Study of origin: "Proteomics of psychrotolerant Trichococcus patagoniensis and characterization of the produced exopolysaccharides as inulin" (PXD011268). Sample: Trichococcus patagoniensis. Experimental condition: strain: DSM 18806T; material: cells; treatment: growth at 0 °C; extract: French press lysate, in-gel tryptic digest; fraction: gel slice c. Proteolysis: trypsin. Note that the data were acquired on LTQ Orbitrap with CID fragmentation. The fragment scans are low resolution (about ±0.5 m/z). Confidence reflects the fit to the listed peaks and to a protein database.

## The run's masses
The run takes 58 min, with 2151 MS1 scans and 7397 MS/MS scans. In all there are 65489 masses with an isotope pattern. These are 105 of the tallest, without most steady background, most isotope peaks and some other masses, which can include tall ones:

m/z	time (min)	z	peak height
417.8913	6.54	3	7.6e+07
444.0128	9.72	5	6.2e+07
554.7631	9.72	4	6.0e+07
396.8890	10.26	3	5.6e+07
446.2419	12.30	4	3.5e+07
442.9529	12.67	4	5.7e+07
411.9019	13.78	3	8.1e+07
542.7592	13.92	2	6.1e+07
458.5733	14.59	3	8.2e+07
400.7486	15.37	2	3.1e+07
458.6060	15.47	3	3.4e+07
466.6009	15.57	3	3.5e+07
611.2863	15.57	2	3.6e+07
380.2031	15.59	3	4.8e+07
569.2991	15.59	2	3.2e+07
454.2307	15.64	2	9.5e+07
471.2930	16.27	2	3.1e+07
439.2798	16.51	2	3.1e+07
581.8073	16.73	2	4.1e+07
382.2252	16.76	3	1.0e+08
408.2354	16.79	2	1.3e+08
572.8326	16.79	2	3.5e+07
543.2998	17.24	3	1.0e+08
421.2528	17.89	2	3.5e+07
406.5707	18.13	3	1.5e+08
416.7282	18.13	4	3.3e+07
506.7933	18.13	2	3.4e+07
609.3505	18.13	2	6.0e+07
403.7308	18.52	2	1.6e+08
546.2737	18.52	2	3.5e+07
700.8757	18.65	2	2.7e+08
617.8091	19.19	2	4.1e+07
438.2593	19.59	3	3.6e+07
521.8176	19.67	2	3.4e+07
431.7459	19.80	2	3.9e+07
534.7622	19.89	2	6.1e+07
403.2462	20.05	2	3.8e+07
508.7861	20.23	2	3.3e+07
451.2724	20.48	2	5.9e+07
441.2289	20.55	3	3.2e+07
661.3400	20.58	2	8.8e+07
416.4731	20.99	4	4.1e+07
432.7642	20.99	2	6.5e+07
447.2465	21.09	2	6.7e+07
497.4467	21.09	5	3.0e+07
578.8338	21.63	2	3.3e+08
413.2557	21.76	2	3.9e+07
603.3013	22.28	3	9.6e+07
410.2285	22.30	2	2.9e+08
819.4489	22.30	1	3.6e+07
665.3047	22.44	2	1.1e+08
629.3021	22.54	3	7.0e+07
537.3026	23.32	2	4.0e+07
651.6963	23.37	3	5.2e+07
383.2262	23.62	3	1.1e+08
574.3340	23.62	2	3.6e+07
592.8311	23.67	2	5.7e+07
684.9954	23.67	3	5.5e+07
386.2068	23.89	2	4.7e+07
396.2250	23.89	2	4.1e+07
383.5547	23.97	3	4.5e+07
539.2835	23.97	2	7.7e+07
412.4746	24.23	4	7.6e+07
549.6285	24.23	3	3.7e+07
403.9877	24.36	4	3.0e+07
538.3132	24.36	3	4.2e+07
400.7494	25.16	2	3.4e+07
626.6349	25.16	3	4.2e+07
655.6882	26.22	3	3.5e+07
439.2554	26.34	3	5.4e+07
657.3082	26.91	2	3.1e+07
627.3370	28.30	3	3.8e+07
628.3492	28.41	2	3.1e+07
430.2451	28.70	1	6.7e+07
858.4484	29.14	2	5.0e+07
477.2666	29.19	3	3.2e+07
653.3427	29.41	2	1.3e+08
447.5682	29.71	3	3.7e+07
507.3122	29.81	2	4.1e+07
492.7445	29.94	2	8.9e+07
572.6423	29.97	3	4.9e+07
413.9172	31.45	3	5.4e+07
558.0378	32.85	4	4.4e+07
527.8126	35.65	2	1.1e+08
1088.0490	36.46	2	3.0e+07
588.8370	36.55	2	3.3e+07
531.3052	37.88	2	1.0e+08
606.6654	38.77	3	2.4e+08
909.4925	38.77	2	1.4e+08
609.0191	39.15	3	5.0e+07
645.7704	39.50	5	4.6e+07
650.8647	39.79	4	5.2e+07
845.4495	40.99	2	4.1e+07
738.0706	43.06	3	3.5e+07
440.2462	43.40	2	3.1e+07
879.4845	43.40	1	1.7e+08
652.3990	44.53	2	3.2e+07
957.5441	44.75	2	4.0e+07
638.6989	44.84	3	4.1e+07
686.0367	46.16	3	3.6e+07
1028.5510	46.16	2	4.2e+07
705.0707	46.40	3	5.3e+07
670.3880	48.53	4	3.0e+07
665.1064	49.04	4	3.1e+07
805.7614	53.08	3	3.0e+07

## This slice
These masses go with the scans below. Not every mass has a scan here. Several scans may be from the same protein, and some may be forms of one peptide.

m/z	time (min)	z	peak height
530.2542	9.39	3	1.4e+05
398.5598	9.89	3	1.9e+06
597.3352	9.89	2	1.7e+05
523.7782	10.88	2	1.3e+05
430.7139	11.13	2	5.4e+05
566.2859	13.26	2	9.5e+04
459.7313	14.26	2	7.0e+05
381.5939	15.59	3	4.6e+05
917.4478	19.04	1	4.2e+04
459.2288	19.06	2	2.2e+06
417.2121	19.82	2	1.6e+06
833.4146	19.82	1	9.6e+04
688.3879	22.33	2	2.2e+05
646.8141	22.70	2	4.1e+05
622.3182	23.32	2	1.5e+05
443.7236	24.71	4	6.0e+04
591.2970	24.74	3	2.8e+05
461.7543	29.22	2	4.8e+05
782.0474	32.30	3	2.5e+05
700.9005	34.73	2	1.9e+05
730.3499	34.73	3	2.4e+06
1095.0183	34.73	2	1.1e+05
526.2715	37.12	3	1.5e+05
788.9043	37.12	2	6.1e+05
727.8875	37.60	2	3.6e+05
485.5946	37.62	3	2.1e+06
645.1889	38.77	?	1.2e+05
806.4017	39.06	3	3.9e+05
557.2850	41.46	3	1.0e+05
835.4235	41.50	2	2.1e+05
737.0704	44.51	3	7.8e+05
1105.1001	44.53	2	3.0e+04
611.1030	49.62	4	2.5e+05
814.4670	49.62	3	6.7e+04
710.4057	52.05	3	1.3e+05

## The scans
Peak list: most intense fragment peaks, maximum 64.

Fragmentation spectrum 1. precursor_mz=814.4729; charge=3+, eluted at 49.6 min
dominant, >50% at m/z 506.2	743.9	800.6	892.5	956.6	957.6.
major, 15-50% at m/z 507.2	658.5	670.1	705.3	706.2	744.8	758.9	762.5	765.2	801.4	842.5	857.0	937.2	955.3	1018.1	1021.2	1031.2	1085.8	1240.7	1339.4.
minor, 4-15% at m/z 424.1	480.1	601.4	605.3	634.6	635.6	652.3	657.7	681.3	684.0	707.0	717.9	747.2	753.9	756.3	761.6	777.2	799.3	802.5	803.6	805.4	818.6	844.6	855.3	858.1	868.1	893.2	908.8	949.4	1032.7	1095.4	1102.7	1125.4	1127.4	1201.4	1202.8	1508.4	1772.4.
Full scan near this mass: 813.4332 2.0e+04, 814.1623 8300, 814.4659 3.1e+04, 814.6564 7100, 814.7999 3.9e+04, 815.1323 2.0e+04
Fragment matches:
506.2	y4
705.3	y6 +AK
818.6	y7 +I
1102.7	y10 +ANV
601.4	y11²⁺ +V
657.7	y12²⁺ +I
743.9	y14²⁺ +GD
800.6	y15²⁺ +L
857.0	y16²⁺ +I
892.5	y17²⁺ +A
956.6	y18²⁺ +E
1021.2	y19²⁺ +K
681.3	y19³⁺
1085.8	y20²⁺ +E
842.5	b8
955.3	b9 +L
1127.4	b11 +GD
1240.7	b12 +I
753.9	b15-H2O²⁺
803.6	b16-H2O²⁺
507.2	y4 M+1
Peptide call: GTIEKEAILGDIVANVIAKPSFR - 99%
Source protein: Glycosyl transferase family 2 (C8U37_102137, A0A2T5IQD4)

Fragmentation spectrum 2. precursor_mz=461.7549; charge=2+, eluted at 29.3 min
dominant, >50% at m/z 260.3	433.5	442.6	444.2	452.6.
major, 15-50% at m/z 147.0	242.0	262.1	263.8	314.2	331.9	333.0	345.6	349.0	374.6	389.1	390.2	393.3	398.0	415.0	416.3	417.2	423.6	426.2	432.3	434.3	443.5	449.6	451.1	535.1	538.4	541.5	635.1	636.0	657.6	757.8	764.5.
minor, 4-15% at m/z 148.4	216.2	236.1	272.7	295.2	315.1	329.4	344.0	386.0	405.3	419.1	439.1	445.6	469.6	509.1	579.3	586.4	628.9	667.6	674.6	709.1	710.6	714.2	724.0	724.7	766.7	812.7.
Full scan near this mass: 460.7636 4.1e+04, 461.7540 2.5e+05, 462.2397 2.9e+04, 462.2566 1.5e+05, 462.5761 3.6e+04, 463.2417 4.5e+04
Fragment matches: -
Peptide call: unassigned

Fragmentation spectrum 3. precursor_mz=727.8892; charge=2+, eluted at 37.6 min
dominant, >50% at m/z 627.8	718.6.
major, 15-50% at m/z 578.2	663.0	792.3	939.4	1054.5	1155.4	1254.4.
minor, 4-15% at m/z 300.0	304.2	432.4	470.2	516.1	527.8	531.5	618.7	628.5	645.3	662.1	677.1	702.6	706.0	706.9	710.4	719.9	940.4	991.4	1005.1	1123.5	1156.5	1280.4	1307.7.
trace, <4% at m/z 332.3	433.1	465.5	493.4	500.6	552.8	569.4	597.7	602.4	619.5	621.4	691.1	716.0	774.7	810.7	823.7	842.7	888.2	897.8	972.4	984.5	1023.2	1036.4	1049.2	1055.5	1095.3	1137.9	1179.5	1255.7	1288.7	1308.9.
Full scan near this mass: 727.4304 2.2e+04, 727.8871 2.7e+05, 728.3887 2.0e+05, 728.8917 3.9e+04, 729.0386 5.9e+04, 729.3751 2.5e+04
Fragment matches:
304.2	y2 +ER
645.3	y5 +NVK
792.3	y6 +F
939.4	y7 +F
470.2	y7²⁺
1054.5	y8 +D
1155.4	y9 +T
578.2	y9²⁺
1254.4	y10 +V
627.8	y10²⁺
300.0	b3 +TVV
516.1	b5 +TD
663.0	b6 +F
1036.4	y8-H2O
618.7	y10-H2O²⁺
1123.5	a10
718.6	p-H2O²⁺
940.4	y7 M+1
1055.5	y8 M+1
1156.5	y9 M+1
Peptide call: TVVTDFFNVKER - 99%
Source protein: Pseudouridine synthase (C8U37_10762, A0A2T5ILJ4)

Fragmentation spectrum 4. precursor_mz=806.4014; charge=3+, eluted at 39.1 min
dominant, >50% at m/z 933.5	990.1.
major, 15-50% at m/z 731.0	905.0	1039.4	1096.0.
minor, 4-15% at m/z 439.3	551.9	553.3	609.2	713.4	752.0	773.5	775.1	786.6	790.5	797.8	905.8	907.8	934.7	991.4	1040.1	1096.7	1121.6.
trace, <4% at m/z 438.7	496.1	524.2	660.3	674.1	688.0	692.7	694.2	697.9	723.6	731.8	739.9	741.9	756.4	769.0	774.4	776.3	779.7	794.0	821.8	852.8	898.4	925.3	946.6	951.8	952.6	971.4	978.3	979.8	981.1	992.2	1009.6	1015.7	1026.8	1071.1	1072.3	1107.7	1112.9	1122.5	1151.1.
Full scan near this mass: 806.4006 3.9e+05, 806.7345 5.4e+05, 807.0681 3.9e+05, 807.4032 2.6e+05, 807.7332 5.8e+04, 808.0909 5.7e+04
Fragment matches:
713.4	y5
905.0	y15²⁺
933.5	y16²⁺ +G
990.1	y17²⁺ +I
1039.4	y18²⁺ +V
1096.0	y19²⁺ +L
731.0	y19³⁺
439.3	b4
609.2	b6 +IG
991.4	b18²⁺
Peptide call: ILLVIGPC[Carbamidomethyl]SAHDEEAVM[Oxidation]EYVR - 99%
Source protein: Phospho-2-dehydro-3-deoxyheptonate aldolase (C8U37_11281, A0A2T5IJ43)

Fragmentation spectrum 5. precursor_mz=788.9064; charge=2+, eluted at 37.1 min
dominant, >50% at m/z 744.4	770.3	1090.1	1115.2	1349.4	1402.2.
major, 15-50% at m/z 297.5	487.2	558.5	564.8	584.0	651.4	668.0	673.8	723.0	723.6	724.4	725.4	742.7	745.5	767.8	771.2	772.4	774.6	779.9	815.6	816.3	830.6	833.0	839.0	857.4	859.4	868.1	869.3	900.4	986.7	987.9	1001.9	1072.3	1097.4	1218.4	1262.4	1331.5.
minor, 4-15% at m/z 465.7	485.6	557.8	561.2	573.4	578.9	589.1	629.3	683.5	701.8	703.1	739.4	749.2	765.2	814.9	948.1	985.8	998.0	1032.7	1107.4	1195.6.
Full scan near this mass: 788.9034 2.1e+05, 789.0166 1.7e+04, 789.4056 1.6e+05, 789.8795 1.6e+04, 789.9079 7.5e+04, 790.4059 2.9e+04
Fragment matches:
487.2	y4
629.3	y6 +AA
744.4	y7 +D
857.4	y8 +L
1115.2	y10 +EE
1262.4	y11 +F
1349.4	y12 +S
833.0	b7
948.1	b8 +D
1090.1	b10 +AA
1218.4	b11 +Q
1331.5	b12 +I
1097.4	y10-H2O
703.1	b6-NH3
816.3	b7-NH3
1072.3	b10-H2O
558.5	y10²⁺ or y5
779.9	p-H2O²⁺
745.5	y7 M+1
Peptide call: NISFEELDAAQIAR - 99%
Source protein: Lipoprotein (C8U37_11719, A0A2T5IF23)

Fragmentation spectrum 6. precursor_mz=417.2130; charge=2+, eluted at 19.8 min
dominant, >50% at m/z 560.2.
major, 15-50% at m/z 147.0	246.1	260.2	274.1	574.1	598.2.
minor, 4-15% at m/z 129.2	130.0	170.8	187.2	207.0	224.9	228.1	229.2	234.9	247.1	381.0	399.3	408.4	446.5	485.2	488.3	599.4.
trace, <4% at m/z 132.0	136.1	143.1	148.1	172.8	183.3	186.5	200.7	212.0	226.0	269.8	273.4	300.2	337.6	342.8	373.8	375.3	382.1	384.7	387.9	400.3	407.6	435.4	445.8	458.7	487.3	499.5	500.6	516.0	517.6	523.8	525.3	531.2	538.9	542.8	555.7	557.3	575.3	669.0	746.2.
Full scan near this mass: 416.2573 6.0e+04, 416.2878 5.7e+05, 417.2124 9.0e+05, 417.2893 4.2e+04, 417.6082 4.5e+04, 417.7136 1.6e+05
Fragment matches:
147.0	y1 +K
260.2	y2 +I
560.2	y5 +NAD
274.1	b2 +SW
574.1	b5 +NAD
130.0	y1-NH3
557.3	b5-NH3
246.1	a2
408.4	p-H2O²⁺
Peptide call: SWNADIK - 99%
Source protein: Phospho-2-dehydro-3-deoxyheptonate aldolase (C8U37_11281, A0A2T5IJ43)

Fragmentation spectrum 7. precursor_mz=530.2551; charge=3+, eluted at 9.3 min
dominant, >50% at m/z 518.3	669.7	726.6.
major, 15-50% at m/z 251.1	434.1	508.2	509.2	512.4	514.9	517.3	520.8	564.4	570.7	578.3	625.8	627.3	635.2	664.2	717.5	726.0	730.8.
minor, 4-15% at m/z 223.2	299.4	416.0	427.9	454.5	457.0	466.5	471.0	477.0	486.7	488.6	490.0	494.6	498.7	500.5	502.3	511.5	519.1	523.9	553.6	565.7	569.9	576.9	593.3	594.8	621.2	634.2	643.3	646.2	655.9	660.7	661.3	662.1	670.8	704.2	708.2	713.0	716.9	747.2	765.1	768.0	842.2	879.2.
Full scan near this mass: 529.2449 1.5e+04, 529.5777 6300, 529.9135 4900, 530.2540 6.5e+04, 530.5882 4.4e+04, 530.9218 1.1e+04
Fragment matches:
434.1	y4
664.2	y6 +S[Formyl]D
879.2	y8 +NT
669.7	y12²⁺
726.6	y13²⁺ +I
251.1	b2 +HI
466.5	b4 +SK
520.8	b9²⁺
578.3	b10²⁺ +D
646.2	y6-H2O
223.2	a2
Peptide call: HISKDENTS[Formyl]DLSSK - 85%
Source protein: Beta-ketoacyl-[acyl-carrier-protein] synthase III (fabH, A0A2T5IKG6)

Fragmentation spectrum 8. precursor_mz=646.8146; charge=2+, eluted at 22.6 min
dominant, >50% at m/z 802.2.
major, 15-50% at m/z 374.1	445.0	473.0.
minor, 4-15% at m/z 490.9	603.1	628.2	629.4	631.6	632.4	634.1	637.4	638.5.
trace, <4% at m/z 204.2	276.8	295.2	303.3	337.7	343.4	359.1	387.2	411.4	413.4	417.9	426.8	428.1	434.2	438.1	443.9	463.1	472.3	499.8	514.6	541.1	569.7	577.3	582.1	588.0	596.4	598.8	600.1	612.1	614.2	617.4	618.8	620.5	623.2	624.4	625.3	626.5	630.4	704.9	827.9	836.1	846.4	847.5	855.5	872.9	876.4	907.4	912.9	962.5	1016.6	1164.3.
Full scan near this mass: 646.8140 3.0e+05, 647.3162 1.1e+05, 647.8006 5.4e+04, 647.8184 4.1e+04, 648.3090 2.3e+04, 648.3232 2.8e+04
Fragment matches:
577.3	y5
634.1	y6 +G
802.2	y8 +PA
490.9	b4
588.0	b5 +P
374.1	b3-H2O
473.0	b4-H2O
Peptide call: EM[Oxidation]DVPAGPLYGK - 99%
Source protein: Ribonuclease Z (rnz, A0A2T5IKC1)

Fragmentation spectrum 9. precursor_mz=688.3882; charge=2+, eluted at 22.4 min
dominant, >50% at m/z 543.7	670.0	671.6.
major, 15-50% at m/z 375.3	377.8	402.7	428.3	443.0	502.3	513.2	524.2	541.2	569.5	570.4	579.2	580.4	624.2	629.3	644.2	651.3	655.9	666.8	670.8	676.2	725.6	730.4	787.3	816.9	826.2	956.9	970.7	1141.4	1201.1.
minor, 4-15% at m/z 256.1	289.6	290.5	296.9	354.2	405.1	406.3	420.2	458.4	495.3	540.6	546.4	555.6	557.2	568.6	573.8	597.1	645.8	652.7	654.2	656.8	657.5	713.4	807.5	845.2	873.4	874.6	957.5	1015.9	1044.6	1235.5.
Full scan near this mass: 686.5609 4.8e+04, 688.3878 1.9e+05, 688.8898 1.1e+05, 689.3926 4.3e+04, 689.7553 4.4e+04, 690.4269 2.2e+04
Fragment matches: -
Peptide call: not identified

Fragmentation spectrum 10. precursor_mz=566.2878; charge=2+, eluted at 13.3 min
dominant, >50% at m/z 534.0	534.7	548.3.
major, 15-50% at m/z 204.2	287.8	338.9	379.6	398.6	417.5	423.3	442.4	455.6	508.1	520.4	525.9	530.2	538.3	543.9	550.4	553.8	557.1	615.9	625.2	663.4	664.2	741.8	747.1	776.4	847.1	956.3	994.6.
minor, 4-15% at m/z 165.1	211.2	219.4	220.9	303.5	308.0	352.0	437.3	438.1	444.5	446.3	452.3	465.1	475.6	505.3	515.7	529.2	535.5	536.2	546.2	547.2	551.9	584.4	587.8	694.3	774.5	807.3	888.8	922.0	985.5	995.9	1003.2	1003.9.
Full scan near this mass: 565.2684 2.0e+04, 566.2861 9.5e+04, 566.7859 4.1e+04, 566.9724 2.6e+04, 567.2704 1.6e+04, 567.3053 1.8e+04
Fragment matches:
663.4	y6
776.4	y7 +L
994.6	y9 +M[Oxidation]A
985.5	b9
550.4	b5-H2O
557.1	p-H2O²⁺
Peptide call: HM[Oxidation]ALVANTMK - 90%
Source protein: Beta-ketoacyl-[acyl-carrier-protein] synthase III (fabH, A0A2T5IKG6)

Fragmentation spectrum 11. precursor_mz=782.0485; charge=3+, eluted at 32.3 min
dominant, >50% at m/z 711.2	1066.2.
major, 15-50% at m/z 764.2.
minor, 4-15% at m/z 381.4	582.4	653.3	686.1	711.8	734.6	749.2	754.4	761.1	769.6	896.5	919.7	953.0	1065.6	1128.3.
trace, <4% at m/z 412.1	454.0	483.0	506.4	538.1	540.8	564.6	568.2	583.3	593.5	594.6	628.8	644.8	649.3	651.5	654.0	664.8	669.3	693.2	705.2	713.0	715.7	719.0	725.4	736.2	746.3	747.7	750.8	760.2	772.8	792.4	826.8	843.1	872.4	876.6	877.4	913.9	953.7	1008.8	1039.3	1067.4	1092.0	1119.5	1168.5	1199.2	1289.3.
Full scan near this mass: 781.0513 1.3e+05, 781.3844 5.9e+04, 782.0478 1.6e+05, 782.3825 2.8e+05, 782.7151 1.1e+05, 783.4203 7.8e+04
Fragment matches:
506.4	y4
761.1	y7 +PAS
896.5	y16²⁺
953.0	y17²⁺ +L
1066.2	y19²⁺ +PE
711.2	y19³⁺
653.3	b12²⁺
919.7	b17²⁺
Peptide call: VNPELSTQDHALYDPASPFSR - 90%
Source protein: Carboxynorspermidine decarboxylase (C8U37_12523, A0A2T5IAW6)

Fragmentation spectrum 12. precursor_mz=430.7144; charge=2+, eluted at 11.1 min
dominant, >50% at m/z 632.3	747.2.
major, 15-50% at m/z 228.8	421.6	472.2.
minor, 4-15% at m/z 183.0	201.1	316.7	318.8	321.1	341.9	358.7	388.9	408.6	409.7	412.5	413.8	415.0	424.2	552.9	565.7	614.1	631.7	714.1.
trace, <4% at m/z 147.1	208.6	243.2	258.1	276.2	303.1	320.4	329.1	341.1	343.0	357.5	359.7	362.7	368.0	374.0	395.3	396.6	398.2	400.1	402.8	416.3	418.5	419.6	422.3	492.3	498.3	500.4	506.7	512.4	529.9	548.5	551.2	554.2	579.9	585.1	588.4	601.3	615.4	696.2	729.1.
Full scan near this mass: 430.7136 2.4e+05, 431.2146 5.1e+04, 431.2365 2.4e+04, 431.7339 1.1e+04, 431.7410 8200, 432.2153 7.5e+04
Fragment matches:
147.1	y1 +K
276.2	y2 +E
472.2	y4 +PV
632.3	y5 +C[Carbamidomethyl]
747.2	y6 +D
228.8	b2 +ID
388.9	b3 +C[Carbamidomethyl]
585.1	b5 +PV
714.1	b6 +E
614.1	y5-H2O
729.1	y6-H2O
696.2	b6-H2O
201.1	a2
421.6	p-H2O²⁺
Peptide call: IDC[Carbamidomethyl]PVEK - 98%
Source protein: Pseudouridine synthase (C8U37_10762, A0A2T5ILJ4)

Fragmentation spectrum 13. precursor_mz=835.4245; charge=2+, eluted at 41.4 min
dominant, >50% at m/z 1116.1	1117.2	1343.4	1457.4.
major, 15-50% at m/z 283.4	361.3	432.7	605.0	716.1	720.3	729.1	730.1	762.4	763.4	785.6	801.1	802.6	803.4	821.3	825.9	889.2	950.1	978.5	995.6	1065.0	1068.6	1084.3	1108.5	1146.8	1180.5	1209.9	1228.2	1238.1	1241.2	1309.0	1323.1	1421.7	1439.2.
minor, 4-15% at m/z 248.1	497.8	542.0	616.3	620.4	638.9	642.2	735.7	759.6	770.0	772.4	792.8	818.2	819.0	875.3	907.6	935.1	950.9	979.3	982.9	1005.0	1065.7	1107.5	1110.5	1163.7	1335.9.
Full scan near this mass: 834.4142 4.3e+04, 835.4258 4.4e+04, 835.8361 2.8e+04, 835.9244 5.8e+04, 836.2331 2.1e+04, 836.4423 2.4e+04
Fragment matches:
248.1	y2 +TK
821.3	y7
950.1	y8 +E
1228.2	y10 +YD
1343.4	y11 +D
1457.4	y12 +N
729.1	y12²⁺
605.0	b5
720.3	b6 or y12-H2O²⁺
Peptide call: LVNDYDEFEIALTK - 99%
Source protein: Ribonuclease Z (rnz, A0A2T5IKC1)

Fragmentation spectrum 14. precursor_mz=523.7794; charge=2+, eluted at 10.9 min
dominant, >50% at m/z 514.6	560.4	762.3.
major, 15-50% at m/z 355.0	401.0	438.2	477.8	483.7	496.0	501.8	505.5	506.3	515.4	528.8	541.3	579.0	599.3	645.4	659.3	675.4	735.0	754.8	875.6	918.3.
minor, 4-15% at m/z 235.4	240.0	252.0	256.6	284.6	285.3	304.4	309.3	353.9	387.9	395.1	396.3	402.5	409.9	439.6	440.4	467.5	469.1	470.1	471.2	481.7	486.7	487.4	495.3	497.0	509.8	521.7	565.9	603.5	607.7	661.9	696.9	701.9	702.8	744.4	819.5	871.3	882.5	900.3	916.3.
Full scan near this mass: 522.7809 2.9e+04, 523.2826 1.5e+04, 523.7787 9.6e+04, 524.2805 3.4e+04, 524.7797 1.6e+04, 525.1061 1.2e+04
Fragment matches:
560.4	y5
675.4	y6 +D
762.3	y7 +S
875.6	y8 +L
438.2	y8²⁺
285.3	b3 +GNL
487.4	b5 +SD
659.3	b7 +GD
882.5	b9-H2O
514.6	p-H2O²⁺
Peptide call: GNLSDGDLKK - 99%
Source protein: Beta-ketoacyl-[acyl-carrier-protein] synthase III (fabH, A0A2T5IKG6)

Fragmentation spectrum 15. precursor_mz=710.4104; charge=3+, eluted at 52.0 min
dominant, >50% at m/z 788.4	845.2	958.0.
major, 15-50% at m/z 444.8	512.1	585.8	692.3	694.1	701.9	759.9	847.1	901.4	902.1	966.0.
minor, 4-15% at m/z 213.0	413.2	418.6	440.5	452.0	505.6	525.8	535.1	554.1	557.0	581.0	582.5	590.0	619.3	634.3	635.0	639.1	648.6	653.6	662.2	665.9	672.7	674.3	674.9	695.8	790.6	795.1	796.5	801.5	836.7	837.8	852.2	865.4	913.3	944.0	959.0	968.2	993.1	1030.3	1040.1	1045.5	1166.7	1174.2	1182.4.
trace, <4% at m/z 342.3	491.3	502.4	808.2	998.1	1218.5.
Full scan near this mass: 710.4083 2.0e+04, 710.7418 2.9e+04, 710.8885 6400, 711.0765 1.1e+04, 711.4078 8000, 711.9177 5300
Fragment matches:
1218.5	y11
701.9	y13²⁺ +NA
759.9	y14²⁺ +D
788.4	y15²⁺ +G
845.2	y16²⁺ +I
901.4	y17²⁺ +I
958.0	y18²⁺ +L
634.3	b13²⁺
342.3	y3-NH3
582.5	y5-H2O
Peptide call: TILIIGDNAGEAVFDKLLAR - 90%
Source protein: Damage-control phosphatase ARMT1-like metal-binding domain-containing protein (C8U37_10849, A0A2T5IKY0)

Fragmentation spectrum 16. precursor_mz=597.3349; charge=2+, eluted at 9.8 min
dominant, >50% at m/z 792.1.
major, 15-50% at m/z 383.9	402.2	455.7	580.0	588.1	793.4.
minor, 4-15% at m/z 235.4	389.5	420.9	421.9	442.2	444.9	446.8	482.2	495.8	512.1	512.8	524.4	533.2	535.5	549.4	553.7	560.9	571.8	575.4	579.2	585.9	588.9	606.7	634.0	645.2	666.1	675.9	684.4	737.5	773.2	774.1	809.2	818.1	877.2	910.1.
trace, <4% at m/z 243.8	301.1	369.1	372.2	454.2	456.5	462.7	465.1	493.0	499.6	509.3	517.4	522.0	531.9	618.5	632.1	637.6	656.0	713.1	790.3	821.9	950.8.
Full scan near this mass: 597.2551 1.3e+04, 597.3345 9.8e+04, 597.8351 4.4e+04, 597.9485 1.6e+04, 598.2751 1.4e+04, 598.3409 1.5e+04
Fragment matches:
402.2	y4
645.2	y6 +QD
773.2	y7 +K
910.1	y8 +H
455.7	y8²⁺
512.1	y9²⁺ +L
549.4	b5
792.1	b7 +QD
383.9	y4-H2O
774.1	b7-H2O
588.1	p-H2O²⁺
Peptide call: GLLHKQDPTGK - 99%
Source protein: Phospho-2-dehydro-3-deoxyheptonate aldolase (C8U37_11281, A0A2T5IJ43)

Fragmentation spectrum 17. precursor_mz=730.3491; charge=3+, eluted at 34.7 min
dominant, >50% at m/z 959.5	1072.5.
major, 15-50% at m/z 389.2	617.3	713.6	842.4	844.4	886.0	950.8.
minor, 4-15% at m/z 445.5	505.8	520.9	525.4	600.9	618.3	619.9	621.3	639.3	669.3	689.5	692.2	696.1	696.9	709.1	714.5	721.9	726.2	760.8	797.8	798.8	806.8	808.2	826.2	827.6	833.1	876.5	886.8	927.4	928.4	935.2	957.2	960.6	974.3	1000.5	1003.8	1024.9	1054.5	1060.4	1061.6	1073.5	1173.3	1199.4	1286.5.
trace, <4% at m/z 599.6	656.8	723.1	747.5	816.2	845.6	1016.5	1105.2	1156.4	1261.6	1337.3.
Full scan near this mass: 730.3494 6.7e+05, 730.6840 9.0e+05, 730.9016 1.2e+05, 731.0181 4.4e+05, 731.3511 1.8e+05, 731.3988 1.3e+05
Fragment matches:
525.4	y5
669.3	y7 +GS
927.4	y9 +EE
520.9	y10²⁺ +L
842.4	y16²⁺
886.0	y17²⁺ +S
959.5	y18²⁺ +F
696.1	b13²⁺
760.8	b14²⁺ +E
935.2	b18²⁺
1060.4	b10-H2O
928.4	y9 M+1
1061.6	b10-H2O M+1
Peptide call: TGIFSAEDEKALEEGSGFSSK - 99%
Source protein: AGZA family xanthine/uracil permease-like MFS transporter (C8U37_10565, A0A2T5IMZ1)

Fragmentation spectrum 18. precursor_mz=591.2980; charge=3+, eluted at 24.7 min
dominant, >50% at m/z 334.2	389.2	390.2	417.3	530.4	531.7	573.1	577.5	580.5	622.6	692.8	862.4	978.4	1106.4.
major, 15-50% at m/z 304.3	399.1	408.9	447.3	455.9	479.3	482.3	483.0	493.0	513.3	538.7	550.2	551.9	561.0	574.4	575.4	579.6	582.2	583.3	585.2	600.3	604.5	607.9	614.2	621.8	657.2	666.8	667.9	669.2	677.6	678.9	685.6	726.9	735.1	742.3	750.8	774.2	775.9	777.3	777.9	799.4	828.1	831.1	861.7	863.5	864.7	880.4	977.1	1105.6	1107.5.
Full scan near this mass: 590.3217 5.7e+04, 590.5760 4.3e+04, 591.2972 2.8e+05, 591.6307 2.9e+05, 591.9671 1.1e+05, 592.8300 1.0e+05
Fragment matches:
304.3	y2 +ER
417.3	y3 +I
530.4	y4 +L
455.9	y7²⁺ +DQH
750.8	y12²⁺
600.3	b5
862.4	b7 +FD
1105.6	b9 +DQ
735.1	b12²⁺ +HLI
799.4	b13²⁺ +E
685.6	y11-H2O²⁺
513.3	b4 or y8²⁺
863.5	b7 M+1
Peptide call: RDLQSFDDQHLIER - 99%
Source protein: DeoR family transcriptional regulator (C8U37_11530, A0A2T5IGK1)

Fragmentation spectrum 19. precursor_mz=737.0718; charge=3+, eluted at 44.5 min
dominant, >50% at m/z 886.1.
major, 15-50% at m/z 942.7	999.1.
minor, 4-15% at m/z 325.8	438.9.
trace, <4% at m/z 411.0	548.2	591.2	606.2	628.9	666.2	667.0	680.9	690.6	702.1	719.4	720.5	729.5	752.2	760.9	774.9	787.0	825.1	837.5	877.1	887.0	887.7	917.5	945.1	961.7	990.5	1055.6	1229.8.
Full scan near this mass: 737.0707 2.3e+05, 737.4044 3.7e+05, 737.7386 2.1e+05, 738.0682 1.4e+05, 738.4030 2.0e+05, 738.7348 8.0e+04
Fragment matches:
886.1	y15²⁺
942.7	y16²⁺ +L
999.1	y17²⁺ +L
666.2	y17³⁺
325.8	b3 +VLL
438.9	b4 +L
961.7	b17²⁺
Peptide call: VLLLPTDPNDDKNIIMEIR - 99%
Source protein: Peptide chain release factor 1 (prfA, A0A2T5IN49)

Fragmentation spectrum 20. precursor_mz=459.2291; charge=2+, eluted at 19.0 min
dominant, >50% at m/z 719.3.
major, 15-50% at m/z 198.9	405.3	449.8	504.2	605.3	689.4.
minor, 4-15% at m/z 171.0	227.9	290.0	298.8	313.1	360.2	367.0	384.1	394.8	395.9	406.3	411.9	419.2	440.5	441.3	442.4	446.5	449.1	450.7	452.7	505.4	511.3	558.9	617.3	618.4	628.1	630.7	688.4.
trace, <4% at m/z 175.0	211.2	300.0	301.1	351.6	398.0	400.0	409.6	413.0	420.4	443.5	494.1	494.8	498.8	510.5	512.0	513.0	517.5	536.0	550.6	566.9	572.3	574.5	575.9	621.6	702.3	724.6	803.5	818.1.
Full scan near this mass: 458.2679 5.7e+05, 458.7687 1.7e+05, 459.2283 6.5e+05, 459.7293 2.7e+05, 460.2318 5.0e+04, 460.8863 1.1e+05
Fragment matches:
175.0	y1 +R
290.0	y2 +D
419.2	y3 +E
605.3	y4 +W
719.3	y5 +N
360.2	y5²⁺
198.9	b2 +VV
313.1	b3 +N
628.1	b5 +WE
702.3	y5-NH3
420.4	y3 M+1
Peptide call: VVNWEDR - 99%
Source protein: Beta-ketoacyl-[acyl-carrier-protein] synthase III (fabH, A0A2T5IKG6)

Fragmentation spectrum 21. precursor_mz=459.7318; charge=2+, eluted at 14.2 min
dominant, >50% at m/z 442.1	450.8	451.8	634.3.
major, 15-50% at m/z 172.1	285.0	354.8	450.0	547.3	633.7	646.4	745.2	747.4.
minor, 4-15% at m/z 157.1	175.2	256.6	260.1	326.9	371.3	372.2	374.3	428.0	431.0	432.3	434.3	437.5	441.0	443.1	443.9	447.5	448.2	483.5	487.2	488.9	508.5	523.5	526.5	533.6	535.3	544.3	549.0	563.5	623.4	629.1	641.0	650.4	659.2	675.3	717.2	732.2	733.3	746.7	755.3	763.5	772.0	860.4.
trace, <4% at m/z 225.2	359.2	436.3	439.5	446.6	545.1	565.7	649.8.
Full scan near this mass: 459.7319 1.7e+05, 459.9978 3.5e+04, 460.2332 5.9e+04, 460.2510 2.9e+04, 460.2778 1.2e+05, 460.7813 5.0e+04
Against scan 14, the neutral mass is about 128.10 Da lighter. The peaks in common include that scan's b3 and b5. Moved by the same mass: that scan's y5 to 432.3 (y4 here), y6 to 547.3 (y5 here), y7 to 634.3 (y6 here), y8 to 747.4 (y7 here).
Fragment matches:
260.1	y2 +LK
432.3	y4 +GD
547.3	y5 +D
634.3	y6 +S
747.4	y7 +L
172.1	b2 +GN
285.0	b3 +L
372.2	b4 +S
487.2	b5 +D
544.3	b6 +G
755.3	b8-NH3
450.8	p-H2O²⁺
Peptide call: GNLSDGDLK - 99%
Source protein: Beta-ketoacyl-[acyl-carrier-protein] synthase III (fabH, A0A2T5IKG6)

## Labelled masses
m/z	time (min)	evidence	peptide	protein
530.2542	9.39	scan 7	HISKDENTS[Formyl]DLSSK	fabH
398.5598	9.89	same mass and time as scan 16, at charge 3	GLLHKQDPTGK	Phospho-2-dehydro-3-deoxyheptonate aldolase (A0A2T5IJ43)
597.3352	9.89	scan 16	GLLHKQDPTGK	Phospho-2-dehydro-3-deoxyheptonate aldolase (A0A2T5IJ43)
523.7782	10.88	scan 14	GNLSDGDLKK	fabH
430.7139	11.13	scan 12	IDC[Carbamidomethyl]PVEK	Pseudouridine synthase (A0A2T5ILJ4)
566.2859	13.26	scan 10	HM[Oxidation]ALVANTMK	fabH
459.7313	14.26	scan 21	GNLSDGDLK	fabH
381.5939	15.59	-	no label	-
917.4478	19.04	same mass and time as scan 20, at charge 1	VVNWEDR	fabH
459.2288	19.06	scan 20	VVNWEDR	fabH
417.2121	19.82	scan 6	SWNADIK	Phospho-2-dehydro-3-deoxyheptonate aldolase (A0A2T5IJ43)
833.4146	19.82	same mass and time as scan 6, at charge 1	SWNADIK	Phospho-2-dehydro-3-deoxyheptonate aldolase (A0A2T5IJ43)
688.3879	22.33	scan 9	no label	-
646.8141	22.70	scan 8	EM[Oxidation]DVPAGPLYGK	rnz
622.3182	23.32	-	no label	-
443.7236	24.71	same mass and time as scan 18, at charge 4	RDLQSFDDQHLIER	DeoR family transcriptional regulator (A0A2T5IGK1)
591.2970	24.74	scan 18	RDLQSFDDQHLIER	DeoR family transcriptional regulator (A0A2T5IGK1)
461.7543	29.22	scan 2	no label	-
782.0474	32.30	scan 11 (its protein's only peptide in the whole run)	VNPELSTQDHALYDPASPFSR	Carboxynorspermidine decarboxylase (A0A2T5IAW6) (rests on one peptide)
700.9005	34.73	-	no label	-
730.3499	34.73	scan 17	TGIFSAEDEKALEEGSGFSSK	AGZA family xanthine/uracil permease-like MFS transporter (A0A2T5IMZ1)
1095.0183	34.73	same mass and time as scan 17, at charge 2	TGIFSAEDEKALEEGSGFSSK	AGZA family xanthine/uracil permease-like MFS transporter (A0A2T5IMZ1)
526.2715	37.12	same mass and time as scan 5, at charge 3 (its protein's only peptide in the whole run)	NISFEELDAAQIAR	Lipoprotein (A0A2T5IF23) (rests on one peptide)
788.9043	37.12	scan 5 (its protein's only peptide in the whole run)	NISFEELDAAQIAR	Lipoprotein (A0A2T5IF23) (rests on one peptide)
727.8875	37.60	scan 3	TVVTDFFNVKER	Pseudouridine synthase (A0A2T5ILJ4)
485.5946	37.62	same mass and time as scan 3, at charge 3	TVVTDFFNVKER	Pseudouridine synthase (A0A2T5ILJ4)
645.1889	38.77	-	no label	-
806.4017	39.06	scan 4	ILLVIGPC[Carbamidomethyl]SAHDEEAVM[Oxidation]EYVR	Phospho-2-dehydro-3-deoxyheptonate aldolase (A0A2T5IJ43)
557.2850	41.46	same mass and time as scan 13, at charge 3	LVNDYDEFEIALTK	rnz
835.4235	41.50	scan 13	LVNDYDEFEIALTK	rnz
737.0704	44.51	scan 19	VLLLPTDPNDDKNIIMEIR	prfA
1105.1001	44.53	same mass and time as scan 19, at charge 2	VLLLPTDPNDDKNIIMEIR	prfA
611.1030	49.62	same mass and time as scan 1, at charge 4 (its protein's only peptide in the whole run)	GTIEKEAILGDIVANVIAKPSFR	Glycosyl transferase family 2 (A0A2T5IQD4) (rests on one peptide)
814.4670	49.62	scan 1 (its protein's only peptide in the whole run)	GTIEKEAILGDIVANVIAKPSFR	Glycosyl transferase family 2 (A0A2T5IQD4) (rests on one peptide)
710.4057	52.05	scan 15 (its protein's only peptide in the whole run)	TILIIGDNAGEAVFDKLLAR	Damage-control phosphatase ARMT1-like metal-binding domain-containing protein (A0A2T5IKY0) (rests on one peptide)

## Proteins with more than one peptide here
- Scans 3 and 12: 2 peptides of Pseudouridine synthase (C8U37_10762, A0A2T5ILJ4). These scans cover residues 82-93 and 196-202 of its 245 residues.
- Scans 4, 6 and 16: 3 peptides of Phospho-2-dehydro-3-deoxyheptonate aldolase (C8U37_11281, A0A2T5IJ43). These scans cover residues 47-67, 100-110 and 287-293 of its 342 residues.
- Scans 7, 10, 14, 20 and 21: 5 peptides of Beta-ketoacyl-[acyl-carrier-protein] synthase III (fabH, A0A2T5IKG6). These scans cover residues 45-58, 146-152, 187-196 and 238-247 of its 327 residues.
- Scans 8 and 13: 2 peptides of Ribonuclease Z (rnz, A0A2T5IKC1). These scans cover residues 166-177 and 296-309 of its 309 residues.